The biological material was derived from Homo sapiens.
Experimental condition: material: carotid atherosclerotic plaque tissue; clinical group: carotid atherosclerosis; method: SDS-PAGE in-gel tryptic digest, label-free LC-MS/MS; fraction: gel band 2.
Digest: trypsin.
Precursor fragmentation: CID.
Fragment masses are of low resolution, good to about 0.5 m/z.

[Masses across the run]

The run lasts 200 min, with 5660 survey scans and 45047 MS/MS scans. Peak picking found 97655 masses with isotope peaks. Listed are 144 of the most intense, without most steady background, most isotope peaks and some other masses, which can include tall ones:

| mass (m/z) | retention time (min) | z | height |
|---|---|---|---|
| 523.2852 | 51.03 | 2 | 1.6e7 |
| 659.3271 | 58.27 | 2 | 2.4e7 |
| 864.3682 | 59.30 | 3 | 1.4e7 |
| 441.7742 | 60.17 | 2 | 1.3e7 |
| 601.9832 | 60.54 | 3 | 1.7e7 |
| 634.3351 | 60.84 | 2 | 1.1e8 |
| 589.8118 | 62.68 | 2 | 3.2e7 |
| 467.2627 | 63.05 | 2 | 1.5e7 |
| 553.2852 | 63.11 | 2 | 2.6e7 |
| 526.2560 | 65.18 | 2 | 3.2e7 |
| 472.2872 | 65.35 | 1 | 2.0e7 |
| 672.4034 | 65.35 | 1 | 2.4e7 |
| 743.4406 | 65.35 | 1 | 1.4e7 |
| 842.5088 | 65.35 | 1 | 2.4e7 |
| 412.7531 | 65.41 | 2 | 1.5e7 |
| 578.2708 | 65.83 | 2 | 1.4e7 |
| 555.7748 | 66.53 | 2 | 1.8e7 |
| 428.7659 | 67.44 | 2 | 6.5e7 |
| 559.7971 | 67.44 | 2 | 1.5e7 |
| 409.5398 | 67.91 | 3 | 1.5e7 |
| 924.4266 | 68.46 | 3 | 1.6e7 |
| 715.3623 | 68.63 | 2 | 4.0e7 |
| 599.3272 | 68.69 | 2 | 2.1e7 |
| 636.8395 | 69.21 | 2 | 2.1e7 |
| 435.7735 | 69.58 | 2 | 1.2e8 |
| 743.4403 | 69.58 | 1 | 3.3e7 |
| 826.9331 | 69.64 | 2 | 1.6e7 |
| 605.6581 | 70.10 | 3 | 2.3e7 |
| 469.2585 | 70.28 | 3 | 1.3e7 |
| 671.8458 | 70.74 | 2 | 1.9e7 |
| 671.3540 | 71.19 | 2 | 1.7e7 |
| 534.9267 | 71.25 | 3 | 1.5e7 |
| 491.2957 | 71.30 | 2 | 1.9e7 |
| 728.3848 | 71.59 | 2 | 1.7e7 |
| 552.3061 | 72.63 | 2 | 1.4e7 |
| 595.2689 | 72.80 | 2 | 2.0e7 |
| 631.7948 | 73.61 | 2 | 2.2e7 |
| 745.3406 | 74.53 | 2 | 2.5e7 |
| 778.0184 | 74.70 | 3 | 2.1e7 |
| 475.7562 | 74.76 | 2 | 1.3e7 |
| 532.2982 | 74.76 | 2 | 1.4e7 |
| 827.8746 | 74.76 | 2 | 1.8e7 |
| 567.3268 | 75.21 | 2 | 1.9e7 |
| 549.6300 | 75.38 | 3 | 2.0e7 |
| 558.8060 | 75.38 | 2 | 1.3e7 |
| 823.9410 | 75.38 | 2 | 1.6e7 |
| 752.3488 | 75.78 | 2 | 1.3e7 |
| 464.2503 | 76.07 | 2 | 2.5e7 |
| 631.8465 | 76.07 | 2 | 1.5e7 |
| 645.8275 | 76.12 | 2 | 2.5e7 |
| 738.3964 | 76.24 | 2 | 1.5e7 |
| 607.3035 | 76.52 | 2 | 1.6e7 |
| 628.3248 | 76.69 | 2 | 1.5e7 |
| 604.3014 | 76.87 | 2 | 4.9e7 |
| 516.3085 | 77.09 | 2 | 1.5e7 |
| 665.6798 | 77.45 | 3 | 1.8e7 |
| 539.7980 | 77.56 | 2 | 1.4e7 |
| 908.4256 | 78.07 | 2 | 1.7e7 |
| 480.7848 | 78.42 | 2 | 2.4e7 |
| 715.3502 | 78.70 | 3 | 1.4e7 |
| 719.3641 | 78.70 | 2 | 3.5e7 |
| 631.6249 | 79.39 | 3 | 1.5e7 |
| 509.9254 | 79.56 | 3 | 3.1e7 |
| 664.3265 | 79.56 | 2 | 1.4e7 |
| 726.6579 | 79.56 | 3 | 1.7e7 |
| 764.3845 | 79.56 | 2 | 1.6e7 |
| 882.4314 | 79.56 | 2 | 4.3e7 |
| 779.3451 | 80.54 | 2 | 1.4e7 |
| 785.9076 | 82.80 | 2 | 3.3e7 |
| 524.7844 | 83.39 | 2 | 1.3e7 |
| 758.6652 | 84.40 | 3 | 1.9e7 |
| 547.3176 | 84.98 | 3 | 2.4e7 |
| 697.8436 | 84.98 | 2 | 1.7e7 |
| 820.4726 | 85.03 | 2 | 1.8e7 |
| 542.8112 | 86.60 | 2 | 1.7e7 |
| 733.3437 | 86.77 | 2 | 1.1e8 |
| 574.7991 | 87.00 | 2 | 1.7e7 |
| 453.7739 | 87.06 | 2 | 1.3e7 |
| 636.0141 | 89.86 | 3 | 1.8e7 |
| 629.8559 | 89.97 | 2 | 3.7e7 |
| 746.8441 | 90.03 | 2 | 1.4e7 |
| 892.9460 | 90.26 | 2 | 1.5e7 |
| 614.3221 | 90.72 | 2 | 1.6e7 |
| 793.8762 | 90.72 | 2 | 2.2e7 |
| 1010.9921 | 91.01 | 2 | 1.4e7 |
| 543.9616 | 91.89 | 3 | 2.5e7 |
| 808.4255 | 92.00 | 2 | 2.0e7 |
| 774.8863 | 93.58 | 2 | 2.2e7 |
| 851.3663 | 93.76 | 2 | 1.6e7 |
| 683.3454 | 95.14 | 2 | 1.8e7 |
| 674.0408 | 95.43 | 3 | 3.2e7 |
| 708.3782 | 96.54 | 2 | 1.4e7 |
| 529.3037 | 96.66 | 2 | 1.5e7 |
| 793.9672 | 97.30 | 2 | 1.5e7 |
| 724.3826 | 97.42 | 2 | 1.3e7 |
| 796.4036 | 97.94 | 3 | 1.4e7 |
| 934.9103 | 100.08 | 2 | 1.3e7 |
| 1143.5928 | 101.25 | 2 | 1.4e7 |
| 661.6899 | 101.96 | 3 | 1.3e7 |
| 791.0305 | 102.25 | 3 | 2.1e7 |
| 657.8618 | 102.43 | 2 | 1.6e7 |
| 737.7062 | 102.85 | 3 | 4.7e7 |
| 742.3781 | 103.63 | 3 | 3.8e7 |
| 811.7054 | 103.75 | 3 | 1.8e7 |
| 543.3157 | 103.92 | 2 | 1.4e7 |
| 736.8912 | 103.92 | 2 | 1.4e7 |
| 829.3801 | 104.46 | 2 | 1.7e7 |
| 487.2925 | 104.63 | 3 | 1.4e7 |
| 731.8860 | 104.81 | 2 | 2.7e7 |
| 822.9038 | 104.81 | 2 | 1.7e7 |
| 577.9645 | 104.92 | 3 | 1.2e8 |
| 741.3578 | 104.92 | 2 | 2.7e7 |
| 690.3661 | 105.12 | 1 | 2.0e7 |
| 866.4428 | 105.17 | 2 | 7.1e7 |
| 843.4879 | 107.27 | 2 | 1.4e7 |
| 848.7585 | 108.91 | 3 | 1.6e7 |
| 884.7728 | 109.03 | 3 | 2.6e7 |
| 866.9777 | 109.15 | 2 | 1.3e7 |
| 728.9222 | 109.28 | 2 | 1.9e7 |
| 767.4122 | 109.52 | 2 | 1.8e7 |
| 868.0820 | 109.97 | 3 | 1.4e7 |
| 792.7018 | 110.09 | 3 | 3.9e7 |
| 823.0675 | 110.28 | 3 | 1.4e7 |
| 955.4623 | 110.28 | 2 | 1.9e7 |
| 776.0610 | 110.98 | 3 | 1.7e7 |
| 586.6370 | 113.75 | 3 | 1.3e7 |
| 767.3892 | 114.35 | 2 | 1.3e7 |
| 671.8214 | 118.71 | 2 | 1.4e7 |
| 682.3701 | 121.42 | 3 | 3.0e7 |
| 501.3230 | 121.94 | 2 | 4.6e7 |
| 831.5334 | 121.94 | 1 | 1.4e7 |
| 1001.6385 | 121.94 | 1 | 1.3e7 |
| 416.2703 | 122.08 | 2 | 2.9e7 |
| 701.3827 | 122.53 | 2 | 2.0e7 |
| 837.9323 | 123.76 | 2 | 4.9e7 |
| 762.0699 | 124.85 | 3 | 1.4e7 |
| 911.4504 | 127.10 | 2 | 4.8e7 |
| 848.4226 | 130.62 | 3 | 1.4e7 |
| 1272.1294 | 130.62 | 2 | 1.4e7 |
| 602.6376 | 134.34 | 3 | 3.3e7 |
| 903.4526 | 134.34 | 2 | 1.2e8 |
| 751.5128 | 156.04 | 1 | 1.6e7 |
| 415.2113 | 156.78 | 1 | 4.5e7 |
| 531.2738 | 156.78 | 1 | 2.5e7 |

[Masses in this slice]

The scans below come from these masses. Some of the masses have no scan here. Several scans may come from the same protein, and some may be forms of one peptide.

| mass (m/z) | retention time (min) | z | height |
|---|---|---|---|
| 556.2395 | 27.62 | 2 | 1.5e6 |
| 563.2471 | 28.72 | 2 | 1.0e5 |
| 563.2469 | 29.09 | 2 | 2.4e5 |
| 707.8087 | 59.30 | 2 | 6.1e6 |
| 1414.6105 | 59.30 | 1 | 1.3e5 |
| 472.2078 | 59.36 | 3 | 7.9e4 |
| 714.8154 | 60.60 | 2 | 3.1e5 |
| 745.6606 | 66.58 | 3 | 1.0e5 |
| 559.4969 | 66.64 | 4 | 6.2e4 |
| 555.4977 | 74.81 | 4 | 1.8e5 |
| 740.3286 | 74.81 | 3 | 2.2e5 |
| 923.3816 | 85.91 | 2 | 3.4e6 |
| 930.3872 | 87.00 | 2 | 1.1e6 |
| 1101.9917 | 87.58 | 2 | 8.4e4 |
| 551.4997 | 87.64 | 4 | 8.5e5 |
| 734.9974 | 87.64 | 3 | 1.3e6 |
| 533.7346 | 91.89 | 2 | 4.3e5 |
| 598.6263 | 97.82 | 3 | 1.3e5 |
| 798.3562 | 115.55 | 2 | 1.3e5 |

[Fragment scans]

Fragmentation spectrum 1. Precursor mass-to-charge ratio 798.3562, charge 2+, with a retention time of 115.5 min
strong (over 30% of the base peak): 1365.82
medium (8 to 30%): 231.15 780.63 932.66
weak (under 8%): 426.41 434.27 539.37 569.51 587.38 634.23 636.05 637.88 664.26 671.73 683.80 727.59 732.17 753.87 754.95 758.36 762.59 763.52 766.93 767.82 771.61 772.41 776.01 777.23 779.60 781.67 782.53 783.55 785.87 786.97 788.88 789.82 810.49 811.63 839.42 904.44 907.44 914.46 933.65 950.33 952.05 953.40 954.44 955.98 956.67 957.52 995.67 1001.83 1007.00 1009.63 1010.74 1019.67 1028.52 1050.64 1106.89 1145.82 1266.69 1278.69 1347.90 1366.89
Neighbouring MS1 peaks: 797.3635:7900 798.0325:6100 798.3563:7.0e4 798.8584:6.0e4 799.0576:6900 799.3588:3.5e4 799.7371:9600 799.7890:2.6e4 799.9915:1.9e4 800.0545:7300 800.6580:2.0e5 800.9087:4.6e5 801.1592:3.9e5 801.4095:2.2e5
Fragment assignments: 1365.82 b13, 932.66 b9, 231.15 y2, 1009.63 y9, 1019.67 b10, 1347.90 b13-H2O, 1366.89 b13 iso1, 1266.69 b12, 569.51 b6-H2O, 587.38 b6, 1010.74 y9 iso1, 933.65 b9 iso1, 1278.69 y12
Proposed sequence: IGFGPDPTFSSC(cam)VPD
Certainty: very strong
Lower-ranked matches: nothing close
Source protein: Latent-transforming growth factor beta-binding protein 1 (LTBP1, Q14766)

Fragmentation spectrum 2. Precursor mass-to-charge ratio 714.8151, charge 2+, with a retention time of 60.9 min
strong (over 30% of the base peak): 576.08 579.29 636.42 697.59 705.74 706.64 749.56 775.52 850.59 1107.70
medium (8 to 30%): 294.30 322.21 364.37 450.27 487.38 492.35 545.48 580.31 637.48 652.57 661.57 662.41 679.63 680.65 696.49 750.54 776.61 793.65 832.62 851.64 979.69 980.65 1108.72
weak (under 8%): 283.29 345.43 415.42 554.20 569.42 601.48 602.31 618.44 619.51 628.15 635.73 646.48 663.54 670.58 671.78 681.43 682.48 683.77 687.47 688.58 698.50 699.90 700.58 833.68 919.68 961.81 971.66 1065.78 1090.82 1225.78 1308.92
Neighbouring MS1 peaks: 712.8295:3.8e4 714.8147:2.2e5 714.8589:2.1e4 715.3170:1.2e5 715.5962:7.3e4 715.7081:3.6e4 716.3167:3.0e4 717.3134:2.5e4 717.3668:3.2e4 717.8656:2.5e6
Fragment assignments: 636.42 y6, 705.74 prec-H2O++, 579.29 b4 or y5, 850.59 y8, 749.56 y7, 1107.70 y10, 775.52 b6-H2O, 979.69 y9, 637.48 y6 iso1, 1108.72 y10 iso1, 851.64 y8 iso1, 450.27 b3, 750.54 y7 iso1, 793.65 b6, 662.41 b5-H2O, 980.65 y9 iso1, 776.61 b6-H2O iso1, 492.35 y4, 294.30 a2, 832.62 b7-H2O or y8-H2O, 322.21 b2, 545.48 y10-H2O++, 364.37 y3, 652.57 a5, 1065.78 b9, 919.68 b8-H2O, 618.44 y6-H2O, 628.15 y11++, 1225.78 b10
Proposed sequence: C(pam)FQETIGSQC(cam)GK
Certainty: strong
Lower-ranked matches: nothing close
Source protein: Latent-transforming growth factor beta-binding protein 1 (LTBP1, Q14766)

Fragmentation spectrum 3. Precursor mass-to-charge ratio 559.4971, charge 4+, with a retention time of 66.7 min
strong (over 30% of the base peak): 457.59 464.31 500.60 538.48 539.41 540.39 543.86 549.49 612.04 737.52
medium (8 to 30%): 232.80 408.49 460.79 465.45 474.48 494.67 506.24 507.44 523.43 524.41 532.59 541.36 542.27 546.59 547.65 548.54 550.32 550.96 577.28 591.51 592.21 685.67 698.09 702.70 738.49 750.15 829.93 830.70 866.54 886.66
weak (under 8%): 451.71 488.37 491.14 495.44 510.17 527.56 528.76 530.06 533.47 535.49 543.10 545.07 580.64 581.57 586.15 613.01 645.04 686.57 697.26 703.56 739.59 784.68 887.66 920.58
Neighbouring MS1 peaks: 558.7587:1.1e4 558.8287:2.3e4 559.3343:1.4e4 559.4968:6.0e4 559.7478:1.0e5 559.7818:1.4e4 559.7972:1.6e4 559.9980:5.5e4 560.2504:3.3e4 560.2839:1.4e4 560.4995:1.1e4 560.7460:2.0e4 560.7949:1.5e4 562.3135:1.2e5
Fragment assignments: 500.60 b12+++, 457.59 b11+++, 464.31 y4, 538.48 b9++, 737.52 y6, 612.04 b10++, 408.49 b10+++ or b7-H2O++, 507.44 y8++, 577.28 y5, 738.49 y6 iso1, 685.67 b11++, 886.66 b14++, 591.51 b14+++, 474.48 b8++, 866.54 y7, 232.80 y4++, 465.45 y4 iso1, 829.93 b13++, 750.15 b12++, 645.04 y10++
Proposed sequence: KPSYHGYNQM(ox)M(ox)EC(cam)LPGYK
Certainty: very strong
Lower-ranked matches: nothing close
Source protein: Latent-transforming growth factor beta-binding protein 1 (LTBP1, Q14766)

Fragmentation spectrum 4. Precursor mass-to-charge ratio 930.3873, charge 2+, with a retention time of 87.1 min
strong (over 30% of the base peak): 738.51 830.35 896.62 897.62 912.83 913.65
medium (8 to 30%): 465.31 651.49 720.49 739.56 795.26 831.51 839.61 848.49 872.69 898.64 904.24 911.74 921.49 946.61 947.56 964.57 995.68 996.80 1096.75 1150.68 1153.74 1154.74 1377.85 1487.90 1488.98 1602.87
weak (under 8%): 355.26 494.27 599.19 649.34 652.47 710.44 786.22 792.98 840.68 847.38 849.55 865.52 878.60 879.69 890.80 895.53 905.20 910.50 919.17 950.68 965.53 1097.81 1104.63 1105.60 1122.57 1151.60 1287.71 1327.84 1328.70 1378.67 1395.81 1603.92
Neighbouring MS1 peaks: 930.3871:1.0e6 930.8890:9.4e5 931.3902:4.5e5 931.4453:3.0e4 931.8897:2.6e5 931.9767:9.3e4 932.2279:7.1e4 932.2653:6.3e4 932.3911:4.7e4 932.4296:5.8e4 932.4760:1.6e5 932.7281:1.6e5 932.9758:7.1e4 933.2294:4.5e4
Fragment assignments: 896.62 y8, 897.62 y8 iso1, 738.51 y6, 995.68 y9, 1153.74 y11, 946.61 b8-H2O, 465.31 y4, 964.57 b8, 651.49 y5, 1154.74 y11 iso1, 921.49 prec-H2O++, 848.49 b7-NH3, 839.61 y7, 947.56 b8-H2O iso1, 996.80 y9 iso1, 739.56 y6 iso1, 1096.75 y10, 720.49 y6-H2O, 1487.90 y13, 1602.87 y14, 1488.98 y13 iso1, 849.55 b7-NH3 iso1, 1122.57 b10, 847.38 b7-H2O, 879.69 y8-NH3, 878.60 y8-H2O, 652.47 y5 iso1, 792.98 y14-H2O++, 1104.63 b10-H2O, 1327.84 y12, 1097.81 y10 iso1, 865.52 b7, 355.26 b3-H2O, 1395.81 b12, 1603.92 y14 iso1, 965.53 b8 iso1, 840.68 y7 iso1
Proposed sequence: QEDC(cam)C(pam)GTVGTSWGFNK
Certainty: strong
Lower-ranked matches: nothing close
Source protein: Latent-transforming growth factor beta-binding protein 1 (LTBP1, Q14766)

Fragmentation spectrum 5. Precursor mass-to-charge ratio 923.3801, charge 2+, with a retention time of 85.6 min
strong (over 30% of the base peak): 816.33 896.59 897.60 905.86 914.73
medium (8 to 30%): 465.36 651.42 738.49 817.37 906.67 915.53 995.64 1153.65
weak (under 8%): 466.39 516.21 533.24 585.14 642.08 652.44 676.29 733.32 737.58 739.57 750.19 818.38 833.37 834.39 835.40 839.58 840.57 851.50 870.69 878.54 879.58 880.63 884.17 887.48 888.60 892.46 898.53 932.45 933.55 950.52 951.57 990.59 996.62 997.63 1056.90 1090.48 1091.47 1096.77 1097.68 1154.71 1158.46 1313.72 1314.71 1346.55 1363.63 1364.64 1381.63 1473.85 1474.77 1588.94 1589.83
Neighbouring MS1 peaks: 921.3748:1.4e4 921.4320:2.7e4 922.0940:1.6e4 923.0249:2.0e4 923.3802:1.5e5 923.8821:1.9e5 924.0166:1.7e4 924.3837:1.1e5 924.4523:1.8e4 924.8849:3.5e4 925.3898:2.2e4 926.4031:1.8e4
Relative to scan 4, the neutral mass is about 14.01 Da lighter. Recurring here: scan 4's y4, y5, y6, y7, y8, y9, y10 and y11. Shifted by that mass: that scan's b7 to 851.50, b8 to 950.52, b12 to 1381.63, y12 to 1313.72, y13 to 1473.85.
Fragment assignments: 914.73 prec-H2O++, 896.59 y8, 897.60 y8 iso1, 995.64 y9, 738.49 y6, 465.36 y4, 651.42 y5, 1153.65 y11, 996.62 y9 iso1, 839.58 y7, 739.57 y6 iso1, 878.54 y8-H2O, 1588.94 y14, 834.39 b7-NH3, 950.52 b8, 1096.77 y10, 1154.71 y11 iso1, 1091.47 b10-NH3, 1363.63 b12-H2O, 1090.48 b10-H2O, 1589.83 y14 iso1, 1473.85 y13, 840.57 y7 iso1, 932.45 b8-H2O, 1313.72 y12, 652.44 y5 iso1, 851.50 b7, 1097.68 y10 iso1, 1474.77 y13 iso1, 676.29 b5-NH3, 835.40 b7-NH3 iso1, 1314.71 y12 iso1, 733.32 b6-NH3, 466.39 y4 iso1, 737.58 y13++, 833.37 b7-H2O, 516.21 b4-NH3, 1381.63 b12, 951.57 b8 iso1, 533.24 b4
Proposed sequence: QEDC(cam)C(cam)GTVGTSWGFNK
Certainty: very strong
Lower-ranked matches: nothing close
Source protein: Latent-transforming growth factor beta-binding protein 1 (LTBP1, Q14766)

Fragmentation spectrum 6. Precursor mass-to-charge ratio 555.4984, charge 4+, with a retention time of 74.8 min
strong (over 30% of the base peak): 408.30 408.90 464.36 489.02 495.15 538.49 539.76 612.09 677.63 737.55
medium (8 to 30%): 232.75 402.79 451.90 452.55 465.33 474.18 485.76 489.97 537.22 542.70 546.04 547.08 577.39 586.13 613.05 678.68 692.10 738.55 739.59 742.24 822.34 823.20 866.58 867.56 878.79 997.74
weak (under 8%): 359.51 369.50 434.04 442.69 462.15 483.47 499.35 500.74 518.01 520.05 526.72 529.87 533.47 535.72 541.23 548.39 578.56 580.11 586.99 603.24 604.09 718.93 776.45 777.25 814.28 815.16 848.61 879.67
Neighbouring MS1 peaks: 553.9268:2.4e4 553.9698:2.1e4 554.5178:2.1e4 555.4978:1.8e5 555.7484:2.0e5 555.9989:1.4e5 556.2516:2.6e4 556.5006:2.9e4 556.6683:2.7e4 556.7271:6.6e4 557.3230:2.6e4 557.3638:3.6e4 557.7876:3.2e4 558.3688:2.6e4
Relative to scan 3, the neutral mass is about 15.99 Da lighter. Shared peaks include scan 3's b8++, b9++, b10++, y4, y4++, y5, y6 and y7. Shifted by that mass, divided by the ion's charge: scan 3's b11++ to 677.63, b12++ to 742.24, b12+++ to 495.15, b14++ to 878.79, b14+++ to 586.13.
Fragment assignments: 612.09 b10++, 495.15 b12+++, 737.55 y6, 538.49 b9++, 677.63 b11++, 464.36 y4, 738.55 y6 iso1, 866.58 y7, 742.24 b12++, 878.79 b14++, 577.39 y5, 465.33 y4 iso1, 474.18 b8++, 586.13 b14+++, 867.56 y7 iso1, 232.75 y4++, 997.74 y16++ or y8, 434.04 y7++, 369.50 y6++, 499.35 y8++, 578.56 y5 iso1
Proposed sequence: KPSYHGYNQM(ox)MEC(cam)LPGYK
Certainty: strong
Lower-ranked matches: KPSYHGYNQMM(ox)EC(cam)LPGYK (very weak)
The peaks do not settle the modification site.
Source protein: Latent-transforming growth factor beta-binding protein 1 (LTBP1, Q14766)

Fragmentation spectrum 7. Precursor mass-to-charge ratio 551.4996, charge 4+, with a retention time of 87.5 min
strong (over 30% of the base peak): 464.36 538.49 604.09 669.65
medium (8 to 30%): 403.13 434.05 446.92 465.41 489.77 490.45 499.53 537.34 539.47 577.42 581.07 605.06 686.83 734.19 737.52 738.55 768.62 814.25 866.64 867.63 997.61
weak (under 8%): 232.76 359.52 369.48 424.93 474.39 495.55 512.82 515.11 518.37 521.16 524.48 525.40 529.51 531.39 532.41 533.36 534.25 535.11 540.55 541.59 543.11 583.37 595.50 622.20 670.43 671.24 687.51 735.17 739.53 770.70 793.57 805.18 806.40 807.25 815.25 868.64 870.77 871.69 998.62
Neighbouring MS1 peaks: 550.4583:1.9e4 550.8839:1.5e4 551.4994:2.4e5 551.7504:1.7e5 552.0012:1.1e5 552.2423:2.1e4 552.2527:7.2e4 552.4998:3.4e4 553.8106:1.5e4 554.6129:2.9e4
Relative to scan 6, this peptide measures about 16.00 Da lighter. The peaks in common include scan 6's b9++, y4, y4++, y5, y6, y7, y7++ and y8++. Moved by the same mass, divided by the ion's charge: that scan's b10++ to 604.09, b11++ to 669.65, b12++ to 734.19, b12+++ to 489.77, b14+++ to 581.07.
Fragment assignments: 604.09 b10++, 538.49 b9++, 464.36 y4, 669.65 b11++, 489.77 b12+++, 866.64 y7, 446.92 b11+++, 737.52 y6, 814.25 b13++, 581.07 b14+++, 434.05 y7++, 403.13 b10+++, 867.63 y7 iso1, 738.55 y6 iso1, 577.42 y5, 734.19 b12++, 499.53 y8++, 997.61 y8, 465.41 y4 iso1, 232.76 y4++, 998.62 y8 iso1, 474.39 b8++
Proposed sequence: KPSYHGYNQMMEC(cam)LPGYK
Certainty: strong
Lower-ranked matches: nothing close
Source protein: Latent-transforming growth factor beta-binding protein 1 (LTBP1, Q14766)

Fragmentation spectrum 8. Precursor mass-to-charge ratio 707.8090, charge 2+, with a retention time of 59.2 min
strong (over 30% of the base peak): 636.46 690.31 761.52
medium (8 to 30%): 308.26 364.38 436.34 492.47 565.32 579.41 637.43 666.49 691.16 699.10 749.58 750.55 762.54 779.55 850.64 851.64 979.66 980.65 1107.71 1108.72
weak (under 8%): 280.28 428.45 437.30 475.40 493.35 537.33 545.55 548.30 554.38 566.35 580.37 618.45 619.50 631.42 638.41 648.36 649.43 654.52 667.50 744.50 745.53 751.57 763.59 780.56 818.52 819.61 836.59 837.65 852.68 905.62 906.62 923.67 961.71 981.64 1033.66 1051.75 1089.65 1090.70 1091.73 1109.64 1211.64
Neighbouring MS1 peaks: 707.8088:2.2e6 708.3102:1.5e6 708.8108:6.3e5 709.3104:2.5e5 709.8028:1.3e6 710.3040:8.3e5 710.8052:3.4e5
Compared with scan 2, the neutral mass is about 14.01 Da lighter. Recurring here: that scan's y3, y4, y6, y7, y8, y9 and y10. Moved by the same mass: that scan's b2 to 308.26, b3 to 436.34, b6 to 779.55, b9 to 1051.75, b10 to 1211.64.
Fragment assignments: 636.46 y6, 761.52 b6-H2O, 850.64 y8, 749.58 y7, 637.43 y6 iso1, 979.66 y9, 579.41 y5, 699.10 prec-H2O++, 565.32 b4, 1107.71 y10, 779.55 b6, 436.34 b3, 980.65 y9 iso1, 364.38 y3, 666.49 b5, 851.64 y8 iso1, 492.47 y4, 1108.72 y10 iso1, 750.55 y7 iso1, 308.26 b2, 836.59 b7, 280.28 a2, 648.36 b5-H2O, 780.56 b6 iso1, 580.37 y5 iso1, 818.52 b7-H2O, 1033.66 b9-H2O, 566.35 b4 iso1, 905.62 b8-H2O, 923.67 b8, 1090.70 y10-NH3, 618.45 y6-H2O, 1211.64 b10, 548.30 b4-NH3, 667.50 b5 iso1, 961.71 y9-H2O, 1051.75 b9, 437.30 b3 iso1, 837.65 b7 iso1, 537.33 a4, 475.40 y4-NH3, 1091.73 y10-NH3 iso1, 493.35 y4 iso1, 1089.65 y10-H2O
Proposed sequence: C(cam)FQETIGSQC(cam)GK
Certainty: very strong
Lower-ranked matches: nothing close
Source protein: Latent-transforming growth factor beta-binding protein 1 (LTBP1, Q14766)

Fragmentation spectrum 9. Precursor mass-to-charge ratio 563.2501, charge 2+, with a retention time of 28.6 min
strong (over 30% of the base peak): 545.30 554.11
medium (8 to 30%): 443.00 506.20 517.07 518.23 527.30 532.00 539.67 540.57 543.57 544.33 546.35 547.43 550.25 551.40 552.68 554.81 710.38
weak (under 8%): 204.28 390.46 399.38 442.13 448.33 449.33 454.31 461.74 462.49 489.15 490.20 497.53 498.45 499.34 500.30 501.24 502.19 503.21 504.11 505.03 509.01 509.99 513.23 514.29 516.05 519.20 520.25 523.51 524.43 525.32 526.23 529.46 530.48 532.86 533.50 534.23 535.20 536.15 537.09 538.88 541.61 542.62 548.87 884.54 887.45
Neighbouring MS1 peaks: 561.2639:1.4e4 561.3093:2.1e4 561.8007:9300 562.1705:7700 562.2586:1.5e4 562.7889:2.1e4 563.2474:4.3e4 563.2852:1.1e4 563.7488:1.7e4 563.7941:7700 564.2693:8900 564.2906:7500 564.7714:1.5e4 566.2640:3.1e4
Fragment assignments: 554.11 prec-H2O++, 443.00 y7++, 550.25 y5, 710.38 y6, 884.54 y7, 399.38 b3-NH3, 204.28 y2
Proposed sequence: QLC(pam)C(cam)C(cam)SVGK
Certainty: strong
Lower-ranked matches: nothing close
Source protein: Latent-transforming growth factor beta-binding protein 1 (LTBP1, Q14766) (or a close relative)

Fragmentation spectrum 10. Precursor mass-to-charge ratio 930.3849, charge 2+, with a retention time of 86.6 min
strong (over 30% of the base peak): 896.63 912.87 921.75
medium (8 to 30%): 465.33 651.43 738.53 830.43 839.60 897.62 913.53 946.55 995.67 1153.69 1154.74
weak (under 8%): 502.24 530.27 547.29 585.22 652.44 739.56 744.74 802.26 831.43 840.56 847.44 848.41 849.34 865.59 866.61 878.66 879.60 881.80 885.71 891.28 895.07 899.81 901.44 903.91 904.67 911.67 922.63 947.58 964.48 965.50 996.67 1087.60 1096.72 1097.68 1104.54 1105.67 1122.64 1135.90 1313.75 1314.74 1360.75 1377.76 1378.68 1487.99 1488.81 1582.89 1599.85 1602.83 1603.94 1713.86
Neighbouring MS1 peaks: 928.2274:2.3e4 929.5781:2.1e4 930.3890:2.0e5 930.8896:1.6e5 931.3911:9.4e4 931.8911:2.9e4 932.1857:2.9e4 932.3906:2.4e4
The same precursor as scan 4 and at about the same time. A modification may sit on another residue here, which would move the fragments between the two sites. The peaks in common include that scan's y5, y6, y7, y8, y9, y10, y11 and y14.
Fragment assignments: 921.75 prec-H2O++, 896.63 y8, 897.62 y8 iso1, 995.67 y9, 738.53 y6, 1153.69 y11, 651.43 y5, 839.60 y7, 465.33 y4, 1154.74 y11 iso1, 946.55 b8-H2O, 848.41 b7-NH3, 739.56 y6 iso1, 996.67 y9 iso1, 1313.75 y12, 964.48 b8, 878.66 y8-H2O, 1096.72 y10, 1314.74 y12 iso1, 1602.83 y14, 1603.94 y14 iso1, 1104.54 b10-H2O, 1122.64 b10, 965.50 b8 iso1, 1377.76 b12-H2O, 849.34 b7-NH3 iso1, 1097.68 y10 iso1, 652.44 y5 iso1, 1599.85 b14, 840.56 y7 iso1, 530.27 b4-NH3, 847.44 b7-H2O, 547.29 b4
Proposed sequence: QEDC(pam)C(cam)GTVGTSWGFNK
Certainty: strong
Lower-ranked matches: nothing close
Source protein: Latent-transforming growth factor beta-binding protein 1 (LTBP1, Q14766)

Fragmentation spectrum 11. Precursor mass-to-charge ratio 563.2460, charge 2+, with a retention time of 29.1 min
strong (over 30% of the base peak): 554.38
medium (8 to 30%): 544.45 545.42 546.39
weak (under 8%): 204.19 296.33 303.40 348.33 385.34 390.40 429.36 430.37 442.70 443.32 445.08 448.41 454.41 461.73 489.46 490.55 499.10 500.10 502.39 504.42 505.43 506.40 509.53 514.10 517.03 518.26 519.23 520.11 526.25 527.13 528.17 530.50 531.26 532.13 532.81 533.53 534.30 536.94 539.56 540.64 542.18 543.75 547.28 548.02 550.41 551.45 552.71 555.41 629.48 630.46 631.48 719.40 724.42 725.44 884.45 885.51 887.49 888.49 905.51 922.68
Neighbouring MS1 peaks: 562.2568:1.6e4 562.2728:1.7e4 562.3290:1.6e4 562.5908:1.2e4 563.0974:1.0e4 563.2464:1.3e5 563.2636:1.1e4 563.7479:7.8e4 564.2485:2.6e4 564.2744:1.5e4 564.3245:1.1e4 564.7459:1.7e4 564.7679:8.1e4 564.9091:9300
Same precursor as scan 9 and at about the same time. A modification may sit on another residue here, which would move the fragments between the two sites. The peaks in common include scan 9's y2, y5 and y7.
Fragment assignments: 554.38 prec-H2O++, 550.41 y5, 724.42 y6, 884.45 y7, 204.19 y2, 551.45 y5 iso1, 385.34 b3-NH3, 390.40 y4, 725.44 y6 iso1, 885.51 y7 iso1
Proposed sequence: QLC(cam)C(pam)C(cam)SVGK
Certainty: moderate
Lower-ranked matches: nothing close
Source protein: Latent-transforming growth factor beta-binding protein 1 (LTBP1, Q14766) (or a close relative), if the peptide is right

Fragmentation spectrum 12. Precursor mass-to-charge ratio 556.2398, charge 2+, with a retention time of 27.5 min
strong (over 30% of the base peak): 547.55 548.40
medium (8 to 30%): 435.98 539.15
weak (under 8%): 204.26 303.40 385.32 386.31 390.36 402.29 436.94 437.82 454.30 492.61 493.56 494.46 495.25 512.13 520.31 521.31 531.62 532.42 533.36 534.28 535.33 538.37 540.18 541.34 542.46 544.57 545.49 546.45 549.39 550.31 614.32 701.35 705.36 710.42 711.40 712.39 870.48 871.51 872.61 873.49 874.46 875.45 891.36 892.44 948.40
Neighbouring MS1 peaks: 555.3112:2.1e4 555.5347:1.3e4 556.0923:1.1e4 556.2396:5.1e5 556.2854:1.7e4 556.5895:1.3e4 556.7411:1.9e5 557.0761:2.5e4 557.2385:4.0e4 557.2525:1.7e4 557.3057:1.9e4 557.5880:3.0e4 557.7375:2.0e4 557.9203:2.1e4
Compared with scan 9, this peptide measures about 14.02 Da lighter. The peaks in common include that scan's y2 and y6. Shifted by that mass, divided by the ion's charge: that scan's y7 to 870.48, y7++ to 435.98.
Fragment assignments: 547.55 prec-H2O++, 435.98 y7++, 710.42 y6, 204.26 y2, 385.32 b3-NH3, 870.48 y7, 390.36 y4, 891.36 b7-NH3, 711.40 y6 iso1, 533.36 y5-NH3, 871.51 y7 iso1, 386.31 b3-NH3 iso1, 892.44 b7-NH3 iso1
Proposed sequence: QLC(cam)C(cam)C(cam)SVGK
Certainty: very strong
Lower-ranked matches: nothing close
Source protein: Latent-transforming growth factor beta-binding protein 1 (LTBP1, Q14766) (or a close relative)

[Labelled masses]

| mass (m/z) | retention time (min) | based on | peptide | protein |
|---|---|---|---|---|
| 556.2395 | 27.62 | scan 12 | QLC(cam)C(cam)C(cam)SVGK | LTBP1 (or a close relative) |
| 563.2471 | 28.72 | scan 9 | QLC(pam)C(cam)C(cam)SVGK | LTBP1 (or a close relative) |
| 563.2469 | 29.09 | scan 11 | QLC(cam)C(pam)C(cam)SVGK (uncertain) | LTBP1 (or a close relative), if the peptide is right |
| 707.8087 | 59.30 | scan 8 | C(cam)FQETIGSQC(cam)GK | LTBP1 |
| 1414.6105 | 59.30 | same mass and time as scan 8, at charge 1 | C(cam)FQETIGSQC(cam)GK | LTBP1 |
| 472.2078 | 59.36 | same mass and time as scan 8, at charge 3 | C(cam)FQETIGSQC(cam)GK | LTBP1 |
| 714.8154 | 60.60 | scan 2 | C(pam)FQETIGSQC(cam)GK | LTBP1 |
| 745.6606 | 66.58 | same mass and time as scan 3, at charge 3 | KPSYHGYNQM(ox)M(ox)EC(cam)LPGYK | LTBP1 |
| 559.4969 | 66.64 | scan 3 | KPSYHGYNQM(ox)M(ox)EC(cam)LPGYK | LTBP1 |
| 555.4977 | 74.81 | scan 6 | KPSYHGYNQM(ox)MEC(cam)LPGYK (site uncertain) | LTBP1 |
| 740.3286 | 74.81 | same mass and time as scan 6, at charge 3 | KPSYHGYNQM(ox)MEC(cam)LPGYK (site uncertain) | LTBP1 |
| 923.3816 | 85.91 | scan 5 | QEDC(cam)C(cam)GTVGTSWGFNK | LTBP1 |
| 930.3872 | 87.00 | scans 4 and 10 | QEDC(pam)C(cam)GTVGTSWGFNK | LTBP1 |
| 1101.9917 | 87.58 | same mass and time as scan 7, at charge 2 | KPSYHGYNQMMEC(cam)LPGYK | LTBP1 |
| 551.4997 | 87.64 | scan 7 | KPSYHGYNQMMEC(cam)LPGYK | LTBP1 |
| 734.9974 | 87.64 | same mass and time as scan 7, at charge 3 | KPSYHGYNQMMEC(cam)LPGYK | LTBP1 |
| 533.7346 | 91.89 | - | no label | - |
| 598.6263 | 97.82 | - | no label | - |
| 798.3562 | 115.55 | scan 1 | IGFGPDPTFSSC(cam)VPD | LTBP1 |

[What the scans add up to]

- Scans 1, 2, 3, 4, 5, 6, 7, 8, 9, 10 and 12: 5 peptides of Latent-transforming growth factor beta-binding protein 1 (LTBP1, Q14766). These scans cover residues 559-570, 578-593, 600-617, 654-668 and 700-708 of its 1721 residues. 1 of the peptides could also come from a close relative. Scan 11 may belong here too.